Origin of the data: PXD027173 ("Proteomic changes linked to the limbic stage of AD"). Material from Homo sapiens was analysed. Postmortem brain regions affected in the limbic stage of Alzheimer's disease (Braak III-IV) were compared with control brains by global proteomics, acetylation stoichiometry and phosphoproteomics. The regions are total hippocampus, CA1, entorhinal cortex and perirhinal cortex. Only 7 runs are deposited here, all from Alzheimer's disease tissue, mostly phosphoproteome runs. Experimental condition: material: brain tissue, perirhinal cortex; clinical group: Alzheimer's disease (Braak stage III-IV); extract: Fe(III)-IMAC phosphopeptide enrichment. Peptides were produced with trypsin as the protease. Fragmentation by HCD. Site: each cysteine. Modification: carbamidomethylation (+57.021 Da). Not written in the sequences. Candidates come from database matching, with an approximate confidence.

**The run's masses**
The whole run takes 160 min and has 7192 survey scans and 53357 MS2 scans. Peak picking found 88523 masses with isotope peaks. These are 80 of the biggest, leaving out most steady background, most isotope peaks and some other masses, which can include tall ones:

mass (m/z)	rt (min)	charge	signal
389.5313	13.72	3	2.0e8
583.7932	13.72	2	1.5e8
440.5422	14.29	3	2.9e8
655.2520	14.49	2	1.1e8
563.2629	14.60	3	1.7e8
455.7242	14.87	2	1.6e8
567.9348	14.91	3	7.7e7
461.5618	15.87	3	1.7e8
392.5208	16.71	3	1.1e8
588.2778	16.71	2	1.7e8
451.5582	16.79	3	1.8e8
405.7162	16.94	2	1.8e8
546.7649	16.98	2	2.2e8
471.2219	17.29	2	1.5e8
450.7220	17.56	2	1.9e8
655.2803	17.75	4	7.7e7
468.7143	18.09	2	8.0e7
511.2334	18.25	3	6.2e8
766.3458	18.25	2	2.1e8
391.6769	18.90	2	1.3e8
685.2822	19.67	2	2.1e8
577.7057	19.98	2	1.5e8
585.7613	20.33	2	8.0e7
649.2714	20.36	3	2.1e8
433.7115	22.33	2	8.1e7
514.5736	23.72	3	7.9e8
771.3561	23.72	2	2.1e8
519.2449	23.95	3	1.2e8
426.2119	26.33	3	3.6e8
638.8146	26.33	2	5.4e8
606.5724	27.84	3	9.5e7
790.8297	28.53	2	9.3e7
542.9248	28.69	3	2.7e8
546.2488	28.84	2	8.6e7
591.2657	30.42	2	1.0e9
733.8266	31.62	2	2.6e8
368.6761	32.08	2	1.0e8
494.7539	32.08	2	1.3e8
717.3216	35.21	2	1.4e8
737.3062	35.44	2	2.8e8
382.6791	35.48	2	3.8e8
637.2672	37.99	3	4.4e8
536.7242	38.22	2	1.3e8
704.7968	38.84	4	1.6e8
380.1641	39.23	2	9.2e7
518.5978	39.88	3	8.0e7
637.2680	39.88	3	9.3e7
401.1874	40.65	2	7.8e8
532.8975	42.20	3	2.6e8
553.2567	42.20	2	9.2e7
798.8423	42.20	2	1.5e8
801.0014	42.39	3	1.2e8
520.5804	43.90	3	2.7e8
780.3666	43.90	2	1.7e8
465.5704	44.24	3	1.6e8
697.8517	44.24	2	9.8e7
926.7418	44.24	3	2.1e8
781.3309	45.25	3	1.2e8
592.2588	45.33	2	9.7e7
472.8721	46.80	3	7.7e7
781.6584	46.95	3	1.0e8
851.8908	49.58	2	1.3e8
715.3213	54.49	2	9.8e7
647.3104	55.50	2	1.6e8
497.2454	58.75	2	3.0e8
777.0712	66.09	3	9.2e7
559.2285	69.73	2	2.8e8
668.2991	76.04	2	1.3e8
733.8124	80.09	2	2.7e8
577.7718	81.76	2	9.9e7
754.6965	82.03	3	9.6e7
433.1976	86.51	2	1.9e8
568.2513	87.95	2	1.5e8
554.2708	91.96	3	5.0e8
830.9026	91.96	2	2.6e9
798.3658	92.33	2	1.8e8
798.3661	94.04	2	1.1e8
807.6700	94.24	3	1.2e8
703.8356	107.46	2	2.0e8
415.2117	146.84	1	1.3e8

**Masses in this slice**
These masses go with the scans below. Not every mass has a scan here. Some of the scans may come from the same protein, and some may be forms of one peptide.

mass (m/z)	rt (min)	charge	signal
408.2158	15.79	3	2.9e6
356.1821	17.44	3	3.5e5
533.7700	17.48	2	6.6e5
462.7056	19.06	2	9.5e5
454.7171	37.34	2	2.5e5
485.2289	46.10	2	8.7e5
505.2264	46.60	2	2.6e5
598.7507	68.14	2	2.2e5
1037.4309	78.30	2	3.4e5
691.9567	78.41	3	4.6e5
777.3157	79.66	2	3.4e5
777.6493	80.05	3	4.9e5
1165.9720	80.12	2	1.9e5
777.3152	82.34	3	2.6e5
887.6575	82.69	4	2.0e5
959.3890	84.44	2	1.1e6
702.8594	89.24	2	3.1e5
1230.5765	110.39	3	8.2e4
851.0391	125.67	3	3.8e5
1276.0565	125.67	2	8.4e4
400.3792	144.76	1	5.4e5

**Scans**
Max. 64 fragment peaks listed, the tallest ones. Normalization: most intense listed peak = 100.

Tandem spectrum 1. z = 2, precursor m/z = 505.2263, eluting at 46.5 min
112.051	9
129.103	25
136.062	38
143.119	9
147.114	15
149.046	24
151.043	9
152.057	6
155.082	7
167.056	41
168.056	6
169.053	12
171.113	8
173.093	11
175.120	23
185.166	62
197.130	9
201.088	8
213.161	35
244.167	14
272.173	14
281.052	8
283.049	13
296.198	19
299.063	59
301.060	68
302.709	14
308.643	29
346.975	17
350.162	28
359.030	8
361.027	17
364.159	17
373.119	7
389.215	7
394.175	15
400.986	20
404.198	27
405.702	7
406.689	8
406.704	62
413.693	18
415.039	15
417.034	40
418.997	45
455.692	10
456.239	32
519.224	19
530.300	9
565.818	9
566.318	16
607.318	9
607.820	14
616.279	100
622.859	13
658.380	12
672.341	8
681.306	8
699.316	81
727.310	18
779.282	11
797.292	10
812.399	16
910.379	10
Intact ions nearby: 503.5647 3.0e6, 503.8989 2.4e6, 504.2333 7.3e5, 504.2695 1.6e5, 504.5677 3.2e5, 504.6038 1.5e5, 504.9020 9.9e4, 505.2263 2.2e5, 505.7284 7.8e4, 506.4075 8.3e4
Peak annotations: y1-H2O = 129.103 | y1 = 147.114 | a2 = 185.166 | b2 = 213.161 | y2 = 244.167 | b3-H3PO4 = 296.198 | y5 2+ = 308.643 | y6-H3PO4 2+ = 350.162 | internal PDC = 373.119 | b3 = 394.175 | y3 = 404.198 | y7-H3PO4 2+ = 406.704 | y7 2+ = 455.692 | prec-H3PO4 2+ = 456.239 | y4 = 519.224 | y5 = 616.279 | y6-H3PO4 = 699.316 | y6-H2O = 779.282 | y6 = 797.292 | y7-H3PO4 = 812.399 | y7 = 910.379
Hits:
#1 VLT[Phospho]PDCPK (confidence 0.99)
Protein: Glutamate receptor 4 (GRIA4, P48058)

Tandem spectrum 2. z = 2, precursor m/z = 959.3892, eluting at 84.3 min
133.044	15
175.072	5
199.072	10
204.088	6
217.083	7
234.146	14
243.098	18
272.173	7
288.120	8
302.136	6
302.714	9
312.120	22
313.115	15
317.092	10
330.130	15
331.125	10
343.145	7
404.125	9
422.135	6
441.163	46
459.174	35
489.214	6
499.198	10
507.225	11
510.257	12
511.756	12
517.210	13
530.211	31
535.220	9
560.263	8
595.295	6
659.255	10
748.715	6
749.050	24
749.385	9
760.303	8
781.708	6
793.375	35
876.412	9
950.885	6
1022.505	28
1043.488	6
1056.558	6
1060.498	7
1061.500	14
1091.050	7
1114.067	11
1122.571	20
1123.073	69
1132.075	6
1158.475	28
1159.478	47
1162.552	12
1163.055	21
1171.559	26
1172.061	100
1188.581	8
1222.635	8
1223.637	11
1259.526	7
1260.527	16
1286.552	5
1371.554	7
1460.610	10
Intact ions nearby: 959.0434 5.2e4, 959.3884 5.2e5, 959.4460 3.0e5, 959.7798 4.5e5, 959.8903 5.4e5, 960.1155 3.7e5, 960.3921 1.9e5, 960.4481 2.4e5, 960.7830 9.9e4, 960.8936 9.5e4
Peak annotations: y2 = 234.146 | b2 = 243.098 | internal SEA = 288.120 | a3 = 302.136 | b3-H2O = 312.120 | b3 = 330.130 | b4-H2O = 441.163 | b4 = 459.174 | y4 = 510.257 | b5 = 530.211 | b6 = 659.255 | b7 = 760.303 | y7 = 793.375 | y8-H3PO4 = 876.412 | y10-H3PO4 = 1060.498 | y10 = 1158.475 | y11 = 1259.526
Hits:
#1 [Acetyl]-AESEAETPST[Phospho]PGEFESK (confidence 0.90)
#2 [Acetyl]-AESEAETPS[Phospho]TPGEFESK (confidence 0.05)
Protein: Sulfotransferase 4A1 (SULT4A1, Q9BR01)

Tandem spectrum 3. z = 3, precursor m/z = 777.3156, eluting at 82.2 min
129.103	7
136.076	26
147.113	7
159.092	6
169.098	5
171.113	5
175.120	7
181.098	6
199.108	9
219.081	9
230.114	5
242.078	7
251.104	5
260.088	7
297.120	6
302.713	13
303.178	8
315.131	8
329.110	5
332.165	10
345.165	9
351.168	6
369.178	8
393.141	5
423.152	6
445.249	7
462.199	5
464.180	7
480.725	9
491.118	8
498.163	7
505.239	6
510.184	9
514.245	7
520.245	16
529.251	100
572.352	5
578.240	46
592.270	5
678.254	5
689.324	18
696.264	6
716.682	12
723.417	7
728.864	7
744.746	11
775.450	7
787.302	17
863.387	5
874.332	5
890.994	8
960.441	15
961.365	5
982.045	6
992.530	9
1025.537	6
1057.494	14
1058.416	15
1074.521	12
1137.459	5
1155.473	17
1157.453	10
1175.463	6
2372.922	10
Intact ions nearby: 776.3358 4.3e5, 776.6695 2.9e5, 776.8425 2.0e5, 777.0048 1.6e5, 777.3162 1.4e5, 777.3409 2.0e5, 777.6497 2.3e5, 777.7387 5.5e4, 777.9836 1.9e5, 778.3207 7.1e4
Peak annotations: Imm-Y = 136.076 | Imm-W = 159.092 | internal TP-CO = 171.113 | y1 = 175.120 | internal TP-H2O = 181.098 | internal TP = 199.108 | internal QT = 230.114 | b3-H2O = 242.078 | internal YS = 251.104 | b3 = 260.088 | y7-H3PO4 2+ = 345.165 | internal PPSS = 369.178 | b4 = 423.152 | y10-H3PO4 2+ = 480.725 | y5-H3PO4 = 505.239 | b5 = 510.184 | y11-H3PO4 2+ = 529.251 | y11 2+ = 578.240 | y6-H3PO4 = 592.270 | b6-H2O = 678.254 | y7-H3PO4 = 689.324 | b6 = 696.264 | y7 = 787.302 | y9-H3PO4 = 863.387 | y8 = 874.332 | y10-H3PO4 = 960.441 | y9 = 961.365 | y11-H3PO4 = 1057.494 | y10 = 1058.416 | y11-H2O = 1137.459 | y11 = 1155.473 | b10-H2O = 1157.453 | b10 = 1175.463
Hits:
#1 GSDYSWSYQTPPSSPSSSSS[Phospho]R (confidence 0.25)
#2 GSDYSWSYQTPPSSPSS[Phospho]SSSR (confidence 0.25)
#3 GSDYSWSYQTPPSSPSSS[Phospho]SSR (confidence 0.25)
#4 GSDYSWSYQTPPSSPSSSS[Phospho]SR (confidence 0.20)
Protein: Protein MTSS 2 (MTSS2, Q765P7)

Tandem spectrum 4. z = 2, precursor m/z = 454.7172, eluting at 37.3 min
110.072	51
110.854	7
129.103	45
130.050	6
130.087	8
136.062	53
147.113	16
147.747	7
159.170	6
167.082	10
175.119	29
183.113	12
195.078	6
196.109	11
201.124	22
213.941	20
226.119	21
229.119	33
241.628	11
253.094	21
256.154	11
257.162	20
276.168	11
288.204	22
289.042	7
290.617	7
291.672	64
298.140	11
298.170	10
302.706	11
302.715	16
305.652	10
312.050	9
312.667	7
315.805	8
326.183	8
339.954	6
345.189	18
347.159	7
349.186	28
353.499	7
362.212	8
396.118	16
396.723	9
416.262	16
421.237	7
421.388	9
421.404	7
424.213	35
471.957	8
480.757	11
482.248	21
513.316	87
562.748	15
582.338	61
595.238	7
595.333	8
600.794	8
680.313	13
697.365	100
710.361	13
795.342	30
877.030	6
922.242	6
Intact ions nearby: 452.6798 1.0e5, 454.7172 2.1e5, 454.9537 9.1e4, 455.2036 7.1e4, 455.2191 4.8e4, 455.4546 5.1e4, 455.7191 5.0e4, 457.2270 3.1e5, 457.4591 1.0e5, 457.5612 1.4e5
Peak annotations: y1 = 175.119 | a2 = 201.124 | internal PQ = 226.119 | b2 = 229.119 | y4 2+ = 257.162 | y2 = 288.204 | y5-H3PO4 2+ = 291.672 | b3-H3PO4 = 298.140 | y6-H3PO4 2+ = 349.186 | b3 = 396.118 | y3 = 416.262 | y4 = 513.316 | y5-H3PO4 = 582.338 | y5 = 680.313 | y6-H3PO4 = 697.365 | y6 = 795.342
Hits:
#1 LDS[Phospho]PQIR (confidence 0.99)
Protein: SLIT-ROBO Rho GTPase-activating protein 2 (SRGAP2, O75044)

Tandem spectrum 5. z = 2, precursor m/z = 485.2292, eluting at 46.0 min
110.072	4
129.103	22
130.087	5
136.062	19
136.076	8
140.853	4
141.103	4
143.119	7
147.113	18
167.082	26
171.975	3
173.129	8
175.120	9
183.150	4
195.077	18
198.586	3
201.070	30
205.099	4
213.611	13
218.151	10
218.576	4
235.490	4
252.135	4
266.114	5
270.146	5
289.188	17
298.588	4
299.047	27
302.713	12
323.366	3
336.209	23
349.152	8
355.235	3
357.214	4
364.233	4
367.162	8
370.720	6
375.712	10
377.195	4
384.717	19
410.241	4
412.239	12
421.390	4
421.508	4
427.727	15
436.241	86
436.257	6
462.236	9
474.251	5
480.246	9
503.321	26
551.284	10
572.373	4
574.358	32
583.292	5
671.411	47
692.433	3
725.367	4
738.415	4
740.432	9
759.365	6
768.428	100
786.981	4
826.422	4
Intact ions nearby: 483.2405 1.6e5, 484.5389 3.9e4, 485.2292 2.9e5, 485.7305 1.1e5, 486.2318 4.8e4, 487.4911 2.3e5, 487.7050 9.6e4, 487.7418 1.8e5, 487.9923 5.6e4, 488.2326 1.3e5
Peak annotations: y1-H2O = 129.103 | y1-NH3 = 130.087 | y1 = 147.113 | b2-H3PO4 = 201.070 | y2 = 218.151 | internal PAT-H2O = 252.135 | internal PAT = 270.146 | y3 = 289.188 | b2 = 299.047 | y7 2+ = 336.209 | internal ATIA = 357.214 | y8-H3PO4 2+ = 370.720 | prec-H3PO4 2+ = 436.241 | y5 = 503.321 | y6 = 574.358 | b6-H3PO4 = 583.292 | y7 = 671.411 | b8-H3PO4 = 725.367 | y8-H3PO4 = 740.432
Hits:
#1 MS[Phospho]PATIAAK (confidence 0.99)
Protein: Protein MTSS 2 (MTSS2, Q765P7)

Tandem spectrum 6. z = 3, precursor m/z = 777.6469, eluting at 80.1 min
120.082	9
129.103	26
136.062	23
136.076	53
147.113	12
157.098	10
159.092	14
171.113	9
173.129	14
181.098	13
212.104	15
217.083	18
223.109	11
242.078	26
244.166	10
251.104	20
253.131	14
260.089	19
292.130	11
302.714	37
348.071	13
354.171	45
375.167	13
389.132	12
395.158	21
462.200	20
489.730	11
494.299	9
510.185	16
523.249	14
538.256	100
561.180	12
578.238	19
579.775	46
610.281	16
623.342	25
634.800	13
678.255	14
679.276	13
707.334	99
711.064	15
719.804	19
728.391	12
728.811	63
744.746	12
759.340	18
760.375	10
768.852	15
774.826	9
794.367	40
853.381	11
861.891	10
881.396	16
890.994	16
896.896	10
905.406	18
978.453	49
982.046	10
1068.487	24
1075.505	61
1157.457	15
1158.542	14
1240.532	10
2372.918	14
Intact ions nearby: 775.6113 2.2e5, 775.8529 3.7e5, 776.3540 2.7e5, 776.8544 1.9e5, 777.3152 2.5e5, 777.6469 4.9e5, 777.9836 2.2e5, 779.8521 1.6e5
Peak annotations: Imm-Y = 136.076 | Imm-W = 159.092 | internal YS-CO = 223.109 | b3-H2O = 242.078 | internal YS = 251.104 | b3 = 260.089 | internal YQ = 292.130 | y7 2+ = 354.171 | y10 2+ = 489.730 | b5 = 510.185 | y5 = 523.249 | y11 2+ = 538.256 | y12-H3PO4 2+ = 579.775 | y6 = 610.281 | b6-H2O = 678.255 | y7 = 707.334 | y15-H3PO4 2+ = 768.852 | y8 = 794.367 | y16-H3PO4 2+ = 861.891 | y9 = 881.396 | y17-H3PO4 2+ = 905.406 | y10 = 978.453 | y11 = 1075.505 | b10-H3PO4 = 1157.457 | y12-H3PO4 = 1158.542
Hits:
#1 GSDYSWSYQT[Phospho]PPSSPSSSSSR via the M+1 peak (confidence 0.90)
#2 GSDYSWS[Phospho]YQTPPSSPSSSSSR via the M+1 peak (confidence 0.10)
Protein: Protein MTSS 2 (MTSS2, Q765P7)

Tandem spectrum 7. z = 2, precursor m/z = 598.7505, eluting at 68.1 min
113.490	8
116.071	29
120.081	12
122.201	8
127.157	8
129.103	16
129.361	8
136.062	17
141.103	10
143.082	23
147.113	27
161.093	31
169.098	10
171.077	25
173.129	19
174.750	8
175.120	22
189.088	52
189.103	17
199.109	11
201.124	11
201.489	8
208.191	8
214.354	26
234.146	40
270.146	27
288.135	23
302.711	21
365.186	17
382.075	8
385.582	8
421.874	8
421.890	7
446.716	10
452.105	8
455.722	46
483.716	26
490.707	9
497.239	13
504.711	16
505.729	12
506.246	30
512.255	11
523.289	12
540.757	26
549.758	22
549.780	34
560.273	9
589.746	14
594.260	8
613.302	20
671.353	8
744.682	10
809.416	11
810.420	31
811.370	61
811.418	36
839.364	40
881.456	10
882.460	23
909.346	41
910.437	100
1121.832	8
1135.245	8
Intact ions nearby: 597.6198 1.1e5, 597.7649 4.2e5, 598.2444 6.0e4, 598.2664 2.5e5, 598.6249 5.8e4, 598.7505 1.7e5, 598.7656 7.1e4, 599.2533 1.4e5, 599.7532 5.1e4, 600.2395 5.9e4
Peak annotations: Imm-F = 120.081 | y1-H2O = 129.103 | y1 = 147.113 | a2 = 161.093 | b2-H2O = 171.077 | internal TV-CO = 173.129 | b2 = 189.088 | internal TV = 201.124 | y2 = 234.146 | b3-H2O = 270.146 | y3 = 365.186 | y8-H3PO4 2+ = 455.722 | y8 2+ = 504.711 | y9-H3PO4 2+ = 506.246 | y4 = 512.255 | prec-H3PO4 2+ = 549.758 | prec-H2O 2+ = 589.746 | y5 = 613.302 | y7-H3PO4 = 811.370 | y7 = 909.346 | y8-H3PO4 = 910.437
Hits:
#1 STVS[Phospho]ETFMSK (confidence 0.98)
Protein: SLIT-ROBO Rho GTPase-activating protein 2 (SRGAP2, O75044) (or a close relative)

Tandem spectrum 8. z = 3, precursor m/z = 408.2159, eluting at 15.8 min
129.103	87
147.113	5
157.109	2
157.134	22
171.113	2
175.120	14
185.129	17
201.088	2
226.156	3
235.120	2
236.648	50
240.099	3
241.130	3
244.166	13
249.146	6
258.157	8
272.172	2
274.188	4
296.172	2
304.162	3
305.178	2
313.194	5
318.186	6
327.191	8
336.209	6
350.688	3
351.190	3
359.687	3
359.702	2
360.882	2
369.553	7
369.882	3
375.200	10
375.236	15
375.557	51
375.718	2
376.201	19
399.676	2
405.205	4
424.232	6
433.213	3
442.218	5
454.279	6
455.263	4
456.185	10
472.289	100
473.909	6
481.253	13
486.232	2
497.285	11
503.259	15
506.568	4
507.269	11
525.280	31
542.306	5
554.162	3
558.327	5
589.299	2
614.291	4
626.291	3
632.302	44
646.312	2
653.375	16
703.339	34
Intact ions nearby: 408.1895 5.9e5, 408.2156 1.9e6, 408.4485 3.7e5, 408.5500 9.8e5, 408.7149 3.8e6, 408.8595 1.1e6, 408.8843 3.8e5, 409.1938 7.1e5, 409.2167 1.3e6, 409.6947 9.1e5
Peak annotations: y1-H2O = 157.109 | y1 = 175.120 | internal KP = 226.156 | y4 2+ = 236.648 | b2-NH3 = 241.130 | b2 = 258.157 | y2 = 274.188 | b6-H3PO4 2+ = 327.191 | y3 = 375.236 | prec-H3PO4 3+ = 375.557 | b7-H3PO4 2+ = 375.718 | b4-H3PO4 = 424.232 | y4-H2O = 454.279 | y4-NH3 = 455.263 | y4 = 472.289 | b5-H3PO4 = 525.280 | b6-H3PO4 = 653.375
Hits:
#1 RTPS[Phospho]TKPTVR (confidence 0.75)
#2 RTPST[Phospho]KPTVR (confidence 0.25)
Protein: Protein MTSS 2 (MTSS2, Q765P7)

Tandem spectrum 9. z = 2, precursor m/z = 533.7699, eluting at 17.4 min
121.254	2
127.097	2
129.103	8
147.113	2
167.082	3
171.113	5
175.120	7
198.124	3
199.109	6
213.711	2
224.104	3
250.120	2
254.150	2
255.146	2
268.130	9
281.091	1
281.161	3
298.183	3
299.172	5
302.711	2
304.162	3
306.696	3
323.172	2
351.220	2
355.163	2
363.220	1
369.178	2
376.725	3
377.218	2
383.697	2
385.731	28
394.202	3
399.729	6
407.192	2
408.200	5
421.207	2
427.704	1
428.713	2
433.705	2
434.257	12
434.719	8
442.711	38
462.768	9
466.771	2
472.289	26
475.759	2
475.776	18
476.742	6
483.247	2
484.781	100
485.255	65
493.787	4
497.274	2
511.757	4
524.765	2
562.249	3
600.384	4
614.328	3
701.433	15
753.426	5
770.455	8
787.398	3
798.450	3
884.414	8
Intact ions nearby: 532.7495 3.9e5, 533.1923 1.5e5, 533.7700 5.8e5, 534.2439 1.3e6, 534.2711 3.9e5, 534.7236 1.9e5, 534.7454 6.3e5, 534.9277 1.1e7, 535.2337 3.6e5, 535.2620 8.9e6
Peak annotations: a2 = 171.113 | y1 = 175.120 | b2 = 199.109 | b3-H3PO4 = 268.130 | y6 2+ = 351.220 | b4-H3PO4 = 369.178 | y7-H3PO4 2+ = 385.731 | y8-H3PO4 2+ = 434.257 | y7 2+ = 434.719 | y4 = 472.289 | y8 2+ = 483.247 | prec-H3PO4 2+ = 484.781 | b5-H3PO4 = 497.274 | prec-H2O 2+ = 524.765 | y5 = 600.384 | y6 = 701.433 | y7-H3PO4 = 770.455
Hits:
#1 TPS[Phospho]TKPTVR (confidence 0.99)
Protein: Protein MTSS 2 (MTSS2, Q765P7)

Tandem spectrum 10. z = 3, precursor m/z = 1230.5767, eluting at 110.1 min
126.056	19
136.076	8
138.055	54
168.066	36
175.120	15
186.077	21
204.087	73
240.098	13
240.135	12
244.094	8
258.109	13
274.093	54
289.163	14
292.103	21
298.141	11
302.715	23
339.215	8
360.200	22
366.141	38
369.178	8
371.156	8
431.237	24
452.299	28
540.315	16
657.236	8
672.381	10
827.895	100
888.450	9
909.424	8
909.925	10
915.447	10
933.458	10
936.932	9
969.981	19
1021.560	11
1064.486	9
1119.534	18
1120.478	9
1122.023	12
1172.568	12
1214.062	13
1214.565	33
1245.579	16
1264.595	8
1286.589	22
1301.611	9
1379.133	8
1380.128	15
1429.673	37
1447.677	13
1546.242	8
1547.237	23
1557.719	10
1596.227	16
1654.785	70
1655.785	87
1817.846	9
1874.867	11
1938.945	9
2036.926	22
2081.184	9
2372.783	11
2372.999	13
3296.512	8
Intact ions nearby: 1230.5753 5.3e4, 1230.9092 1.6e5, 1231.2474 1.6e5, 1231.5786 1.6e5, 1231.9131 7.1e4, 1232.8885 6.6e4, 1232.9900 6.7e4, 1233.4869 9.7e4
Peak annotations: Imm-Y = 136.076 | y1 = 175.120 | internal EQ-H2O = 240.098 | internal EQ = 258.109 | y2 = 289.163 | internal PEA = 298.141 | b3-H3PO4 = 339.215 | y3 = 360.200 | internal SPSP = 369.178 | y4 = 431.237 | b4-H3PO4 = 452.299 | y6 = 672.381 | y16 2+ = 827.895 | y17 2+ = 909.424 | y17 2+ iso1 = 909.925 | b8-H2O = 915.447 | b8 = 933.458 | b18 2+ = 936.932 | b9-H3PO4 = 1021.560 | y21-H2O 2+ = 1064.486 | b9 = 1119.534 | y22 2+ = 1122.023 | y10 = 1172.568 | y24 2+ = 1214.062 | y24 2+ iso1 = 1214.565 | b11-H2O = 1245.579 | y11 = 1301.611 | y27 2+ = 1379.133 | y13 = 1429.673 | b13 = 1447.677 | y15 = 1557.719 | y16 = 1654.785 | y16 iso1 = 1655.785 | y17 = 1817.846 | y18 = 1874.867
Hits:
#1 RLS[Phospho]LPNTAWGSPSPEAAGYPGAGAEDEQQQLAANR (confidence 0.98)
Protein: Protein MTSS 2 (MTSS2, Q765P7)

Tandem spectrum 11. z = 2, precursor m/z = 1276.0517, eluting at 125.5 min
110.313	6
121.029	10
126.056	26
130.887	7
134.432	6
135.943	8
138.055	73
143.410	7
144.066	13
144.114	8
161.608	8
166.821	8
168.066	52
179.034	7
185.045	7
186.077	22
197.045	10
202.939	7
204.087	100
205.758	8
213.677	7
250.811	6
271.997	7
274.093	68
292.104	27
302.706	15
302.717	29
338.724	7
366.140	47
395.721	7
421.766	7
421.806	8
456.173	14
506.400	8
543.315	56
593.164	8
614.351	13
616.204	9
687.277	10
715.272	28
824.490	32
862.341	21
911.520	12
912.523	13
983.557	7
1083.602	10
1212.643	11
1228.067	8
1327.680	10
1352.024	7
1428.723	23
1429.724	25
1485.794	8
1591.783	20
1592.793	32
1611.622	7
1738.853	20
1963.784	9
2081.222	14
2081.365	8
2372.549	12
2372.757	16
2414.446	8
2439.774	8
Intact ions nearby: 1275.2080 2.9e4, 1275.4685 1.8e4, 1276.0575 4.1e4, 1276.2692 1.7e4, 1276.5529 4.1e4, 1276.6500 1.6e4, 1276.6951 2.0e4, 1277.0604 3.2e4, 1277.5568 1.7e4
Peak annotations: b5-H3PO4 = 456.173 | y5 = 543.315 | y6 = 614.351 | b6-H3PO4 = 616.204 | b7-H3PO4 = 715.272 | y8 = 824.490 | b8-H3PO4 = 862.341 | y9 = 911.520 | y9 iso1 = 912.523 | y11 = 1083.602 | y12 = 1212.643 | y13 = 1327.680 | y14 = 1428.723 | y14 iso1 = 1429.724 | y15 = 1591.783 | y15 iso1 = 1592.793 | y16 = 1738.853
Hits:
#1 AGS[Phospho]EECVFYTDETASPLAPDLAK (confidence 0.99)
Protein: Protein MTSS 2 (MTSS2, Q765P7)

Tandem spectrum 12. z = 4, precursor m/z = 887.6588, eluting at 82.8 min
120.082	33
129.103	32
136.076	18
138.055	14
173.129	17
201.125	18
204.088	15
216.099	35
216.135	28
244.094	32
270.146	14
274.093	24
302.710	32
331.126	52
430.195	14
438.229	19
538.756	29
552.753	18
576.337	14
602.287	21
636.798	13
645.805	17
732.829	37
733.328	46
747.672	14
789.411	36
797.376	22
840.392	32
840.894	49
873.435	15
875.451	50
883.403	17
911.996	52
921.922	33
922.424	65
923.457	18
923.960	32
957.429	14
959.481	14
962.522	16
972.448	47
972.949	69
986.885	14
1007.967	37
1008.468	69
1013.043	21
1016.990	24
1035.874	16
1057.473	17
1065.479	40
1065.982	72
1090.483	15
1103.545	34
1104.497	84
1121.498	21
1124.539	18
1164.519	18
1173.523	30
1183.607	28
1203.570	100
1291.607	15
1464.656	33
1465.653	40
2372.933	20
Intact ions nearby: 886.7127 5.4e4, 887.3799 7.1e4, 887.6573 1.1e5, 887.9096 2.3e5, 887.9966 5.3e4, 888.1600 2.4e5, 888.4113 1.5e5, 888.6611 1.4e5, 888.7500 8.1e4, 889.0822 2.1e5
Peak annotations: Imm-F = 120.082 | y1-H2O = 129.103 | Imm-Y = 136.076 | a2 = 173.129 | b2 = 201.125 | internal SQ = 216.099 | internal SK = 216.135 | internal QD = 244.094 | b3-H2O = 270.146 | internal SQD = 331.126 | internal VSQD = 430.195 | y8 2+ = 438.229 | b11 2+ = 552.753 | y5 = 576.337 | b12 2+ = 602.287 | b13-H2O 2+ = 636.798 | b13 2+ = 645.805 | y13 2+ = 732.829 | y13 2+ iso1 = 733.328 | y15 2+ = 840.392 | y15 2+ iso1 = 840.894 | y8 = 875.451 | y24 3+ = 883.403 | y16 2+ = 921.922 | y16 2+ iso1 = 922.424 | y17-H3PO4 2+ = 923.457 | y17-H3PO4 2+ iso1 = 923.960 | b10 = 957.429 | y17 2+ = 972.448 | y17 2+ iso1 = 972.949 | y18 2+ = 1007.967 | y18 2+ iso1 = 1008.468 | y19 2+ = 1065.479 | y19 2+ iso1 = 1065.982 | y10 = 1103.545 | b11 = 1104.497 | y21-NH3 2+ = 1164.519 | b12 = 1203.570 | y13 = 1464.656 | y13 iso1 = 1465.653
Hits:
#1 LSSVSSHDSGFVSQDATYSKPPS[Phospho]PMPSDITSQK (confidence 0.90)
Protein: Protein MTSS 2 (MTSS2, Q765P7)

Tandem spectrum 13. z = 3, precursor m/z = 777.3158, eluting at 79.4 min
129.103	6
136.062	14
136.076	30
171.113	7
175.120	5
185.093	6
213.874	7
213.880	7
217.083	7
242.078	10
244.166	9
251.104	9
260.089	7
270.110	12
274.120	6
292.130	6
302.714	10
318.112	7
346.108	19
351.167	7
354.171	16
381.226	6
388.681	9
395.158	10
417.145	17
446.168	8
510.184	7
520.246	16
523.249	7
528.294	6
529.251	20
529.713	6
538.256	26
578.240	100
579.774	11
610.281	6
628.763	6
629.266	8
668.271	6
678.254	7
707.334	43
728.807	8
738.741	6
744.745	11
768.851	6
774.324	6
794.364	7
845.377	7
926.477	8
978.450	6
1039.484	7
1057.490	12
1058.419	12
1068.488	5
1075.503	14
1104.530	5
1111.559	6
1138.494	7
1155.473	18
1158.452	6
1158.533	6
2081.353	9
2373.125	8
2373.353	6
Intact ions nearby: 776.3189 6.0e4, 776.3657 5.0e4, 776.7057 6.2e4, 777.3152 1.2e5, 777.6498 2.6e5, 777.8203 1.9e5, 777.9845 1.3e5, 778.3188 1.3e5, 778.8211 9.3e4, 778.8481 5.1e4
Peak annotations: Imm-Y = 136.076 | y1 = 175.120 | internal PS = 185.093 | b3-H2O = 242.078 | internal YS = 251.104 | b3 = 260.089 | internal SW = 274.120 | internal YQ = 292.130 | y7 2+ = 354.171 | y8-H3PO4 2+ = 388.681 | b5 = 510.184 | y5 = 523.249 | y11-H3PO4 2+ = 529.251 | y10 2+ = 529.713 | y11 2+ = 578.240 | y12-H3PO4 2+ = 579.774 | y6 = 610.281 | y12 2+ = 628.763 | y12 2+ iso1 = 629.266 | b6-H2O = 678.254 | y7 = 707.334 | y15-H3PO4 2+ = 768.851 | y14 2+ = 774.324 | y11-H3PO4 = 1057.490 | y10 = 1058.419 | y11 = 1155.473 | b10-NH3 = 1158.452 | y12-H3PO4 = 1158.533
Hits:
#1 GSDYSWSYQTPPSS[Phospho]PSSSSSR (confidence 0.70)
#2 GSDYSWSYQTPPS[Phospho]SPSSSSSR (confidence 0.30)
Protein: Protein MTSS 2 (MTSS2, Q765P7)

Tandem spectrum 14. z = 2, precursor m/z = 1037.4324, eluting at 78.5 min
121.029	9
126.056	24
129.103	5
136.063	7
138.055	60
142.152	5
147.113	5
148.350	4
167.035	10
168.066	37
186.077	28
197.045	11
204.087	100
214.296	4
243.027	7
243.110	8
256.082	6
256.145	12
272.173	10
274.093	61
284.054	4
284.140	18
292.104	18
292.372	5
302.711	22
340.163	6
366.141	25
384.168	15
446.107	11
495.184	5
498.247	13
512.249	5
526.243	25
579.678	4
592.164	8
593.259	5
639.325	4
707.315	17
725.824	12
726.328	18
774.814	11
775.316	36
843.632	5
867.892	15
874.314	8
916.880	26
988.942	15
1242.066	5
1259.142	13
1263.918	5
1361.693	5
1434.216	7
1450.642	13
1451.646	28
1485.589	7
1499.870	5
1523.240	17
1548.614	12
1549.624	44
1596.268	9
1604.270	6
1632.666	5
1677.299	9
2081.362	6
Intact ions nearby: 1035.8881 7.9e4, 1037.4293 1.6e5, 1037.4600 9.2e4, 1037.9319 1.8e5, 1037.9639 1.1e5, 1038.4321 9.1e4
Peak annotations: b4 = 243.110 | b5 = 340.163 | a6 = 498.247 | b6 = 526.243 | y6 = 707.315 | y14-H3PO4 2+ = 725.824 | y14-H3PO4 2+ iso1 = 726.328 | y14 2+ = 774.814 | y7 = 874.314 | y14-H3PO4 = 1450.642 | y14 = 1548.614
Hits:
#1 GGGAPWPGGAQTYS[Phospho]PSSTCR (confidence 0.90)
Protein: Protein MTSS 2 (MTSS2, Q765P7)

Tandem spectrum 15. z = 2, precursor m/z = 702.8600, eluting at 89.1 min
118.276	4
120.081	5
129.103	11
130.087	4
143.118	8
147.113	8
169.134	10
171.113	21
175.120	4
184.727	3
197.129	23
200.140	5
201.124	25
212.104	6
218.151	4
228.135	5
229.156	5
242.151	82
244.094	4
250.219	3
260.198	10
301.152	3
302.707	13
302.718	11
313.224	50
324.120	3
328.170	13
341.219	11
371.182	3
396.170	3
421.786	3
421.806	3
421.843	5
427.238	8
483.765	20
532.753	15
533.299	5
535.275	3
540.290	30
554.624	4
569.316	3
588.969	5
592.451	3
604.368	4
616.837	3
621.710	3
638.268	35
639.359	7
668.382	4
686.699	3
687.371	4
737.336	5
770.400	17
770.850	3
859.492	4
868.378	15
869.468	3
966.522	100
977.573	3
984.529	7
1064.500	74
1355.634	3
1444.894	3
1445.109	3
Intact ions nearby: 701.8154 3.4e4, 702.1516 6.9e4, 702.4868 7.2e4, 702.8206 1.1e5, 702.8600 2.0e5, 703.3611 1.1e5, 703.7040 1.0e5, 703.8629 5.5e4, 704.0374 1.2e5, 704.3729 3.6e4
Peak annotations: a2 = 143.118 | internal VP-CO = 169.134 | b2 = 171.113 | y1 = 175.120 | internal VP = 197.129 | internal GAV = 228.135 | b3 = 242.151 | a4 = 313.224 | internal PVM = 328.170 | b4 = 341.219 | internal VPVM = 427.238 | y9-H3PO4 2+ = 483.765 | y9 2+ = 532.753 | y10-H3PO4 2+ = 533.299 | y5-H3PO4 = 540.290 | y5 = 638.268 | y6-H3PO4 = 639.359 | b7 = 668.382 | y6 = 737.336 | y7-H3PO4 = 770.400 | y7 = 868.378 | y8-H3PO4 = 869.468 | y9-H3PO4 = 966.522 | y9 = 1064.500
Hits:
#1 IGAVPVMVPAQS[Phospho]R (confidence 0.99)
Protein: Immunoglobulin superfamily member 11 (IGSF11, Q5DX21)

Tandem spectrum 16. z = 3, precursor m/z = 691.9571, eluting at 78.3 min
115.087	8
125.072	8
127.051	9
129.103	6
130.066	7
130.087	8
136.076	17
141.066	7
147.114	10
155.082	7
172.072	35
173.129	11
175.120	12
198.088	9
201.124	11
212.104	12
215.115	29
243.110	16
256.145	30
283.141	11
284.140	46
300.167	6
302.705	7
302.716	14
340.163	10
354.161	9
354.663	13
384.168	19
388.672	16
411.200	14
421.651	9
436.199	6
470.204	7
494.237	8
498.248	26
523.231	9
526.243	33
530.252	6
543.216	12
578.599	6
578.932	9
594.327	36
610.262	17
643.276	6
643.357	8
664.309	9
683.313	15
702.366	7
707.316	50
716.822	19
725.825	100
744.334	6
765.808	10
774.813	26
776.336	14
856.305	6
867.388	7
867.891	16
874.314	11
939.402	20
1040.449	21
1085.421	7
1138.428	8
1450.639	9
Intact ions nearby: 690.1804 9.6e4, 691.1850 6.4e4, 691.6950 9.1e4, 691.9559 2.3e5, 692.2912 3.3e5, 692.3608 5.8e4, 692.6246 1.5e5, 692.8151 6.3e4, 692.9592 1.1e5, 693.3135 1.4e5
Same neutral mass as scan 14, at another charge and at about the same time. Recurring here: scan 14's b4, b5, b6, y6, y7 and y14 2+.
Peak annotations: Imm-Y = 136.076 | internal PG = 155.082 | b3 = 172.072 | y1 = 175.120 | internal PGG = 212.104 | a4 = 215.115 | b4 = 243.110 | internal PW-CO = 256.145 | internal GGAP = 283.141 | internal PW = 284.140 | b5 = 340.163 | y6 2+ = 354.161 | y7-H3PO4 2+ = 388.672 | internal PGGAQ = 411.200 | y3 = 436.199 | y8-H3PO4 2+ = 470.204 | a6 = 498.248 | y4 = 523.231 | b6 = 526.243 | y5 = 610.262 | y6 = 707.316 | y14-H3PO4 2+ = 725.825 | y14-H2O 2+ = 765.808 | y14 2+ = 774.813 | y7-H3PO4 = 776.336 | y7-H2O = 856.305 | y16-H3PO4 2+ = 867.388 | y7 = 874.314 | y8-H3PO4 = 939.402 | y9-H3PO4 = 1040.449 | y9 = 1138.428 | y14-H3PO4 = 1450.639
Hits:
#1 GGGAPWPGGAQTYS[Phospho]PSSTCR (confidence 0.99)
Protein: Protein MTSS 2 (MTSS2, Q765P7)

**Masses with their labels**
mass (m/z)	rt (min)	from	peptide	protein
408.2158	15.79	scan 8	RTPS[Phospho]TKPTVR (site uncertain)	MTSS2
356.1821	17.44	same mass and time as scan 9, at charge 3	TPS[Phospho]TKPTVR	MTSS2
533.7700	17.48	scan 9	TPS[Phospho]TKPTVR	MTSS2
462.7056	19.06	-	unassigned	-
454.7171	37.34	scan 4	LDS[Phospho]PQIR	SRGAP2
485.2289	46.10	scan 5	MS[Phospho]PATIAAK	MTSS2
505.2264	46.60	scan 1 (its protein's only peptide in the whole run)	VLT[Phospho]PDCPK	GRIA4 (rests on one peptide)
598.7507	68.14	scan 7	STVS[Phospho]ETFMSK	SRGAP2 (or a close relative)
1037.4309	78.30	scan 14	GGGAPWPGGAQTYS[Phospho]PSSTCR	MTSS2
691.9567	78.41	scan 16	GGGAPWPGGAQTYS[Phospho]PSSTCR	MTSS2
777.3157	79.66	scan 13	GSDYSWSYQTPPSS[Phospho]PSSSSSR (site uncertain)	MTSS2
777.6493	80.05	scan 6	GSDYSWSYQT[Phospho]PPSSPSSSSSR via the M+1 peak (site uncertain)	MTSS2
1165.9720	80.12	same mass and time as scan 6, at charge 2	GSDYSWSYQT[Phospho]PPSSPSSSSSR via the M+1 peak (site uncertain)	MTSS2
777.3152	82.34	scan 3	GSDYSWSYQTPPSSPSSSSS[Phospho]R (site uncertain)	MTSS2
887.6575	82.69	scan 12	LSSVSSHDSGFVSQDATYSKPPS[Phospho]PMPSDITSQK	MTSS2
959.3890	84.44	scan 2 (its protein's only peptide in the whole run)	[Acetyl]-AESEAETPST[Phospho]PGEFESK (site uncertain)	SULT4A1 (rests on one peptide)
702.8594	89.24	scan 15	IGAVPVMVPAQS[Phospho]R	IGSF11
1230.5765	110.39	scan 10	RLS[Phospho]LPNTAWGSPSPEAAGYPGAGAEDEQQQLAANR	MTSS2
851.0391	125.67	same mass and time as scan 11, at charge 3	AGS[Phospho]EECVFYTDETASPLAPDLAK	MTSS2
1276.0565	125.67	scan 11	AGS[Phospho]EECVFYTDETASPLAPDLAK	MTSS2
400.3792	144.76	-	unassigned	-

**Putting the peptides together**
- Scans 3, 5, 6, 8, 9, 10, 11, 12, 13, 14 and 16: 8 peptides of Protein MTSS 2 (MTSS2, Q765P7). These scans cover residues 251-271, 287-306, 320-352, 427-435, 566-575, 610-632 and 637-671 of its 747 residues.
- Scans 4 and 7: 2 peptides of SLIT-ROBO Rho GTPase-activating protein 2 (SRGAP2, O75044). These scans cover residues 424-433 and 914-920 of its 1071 residues. 1 of the peptides could also come from a close relative.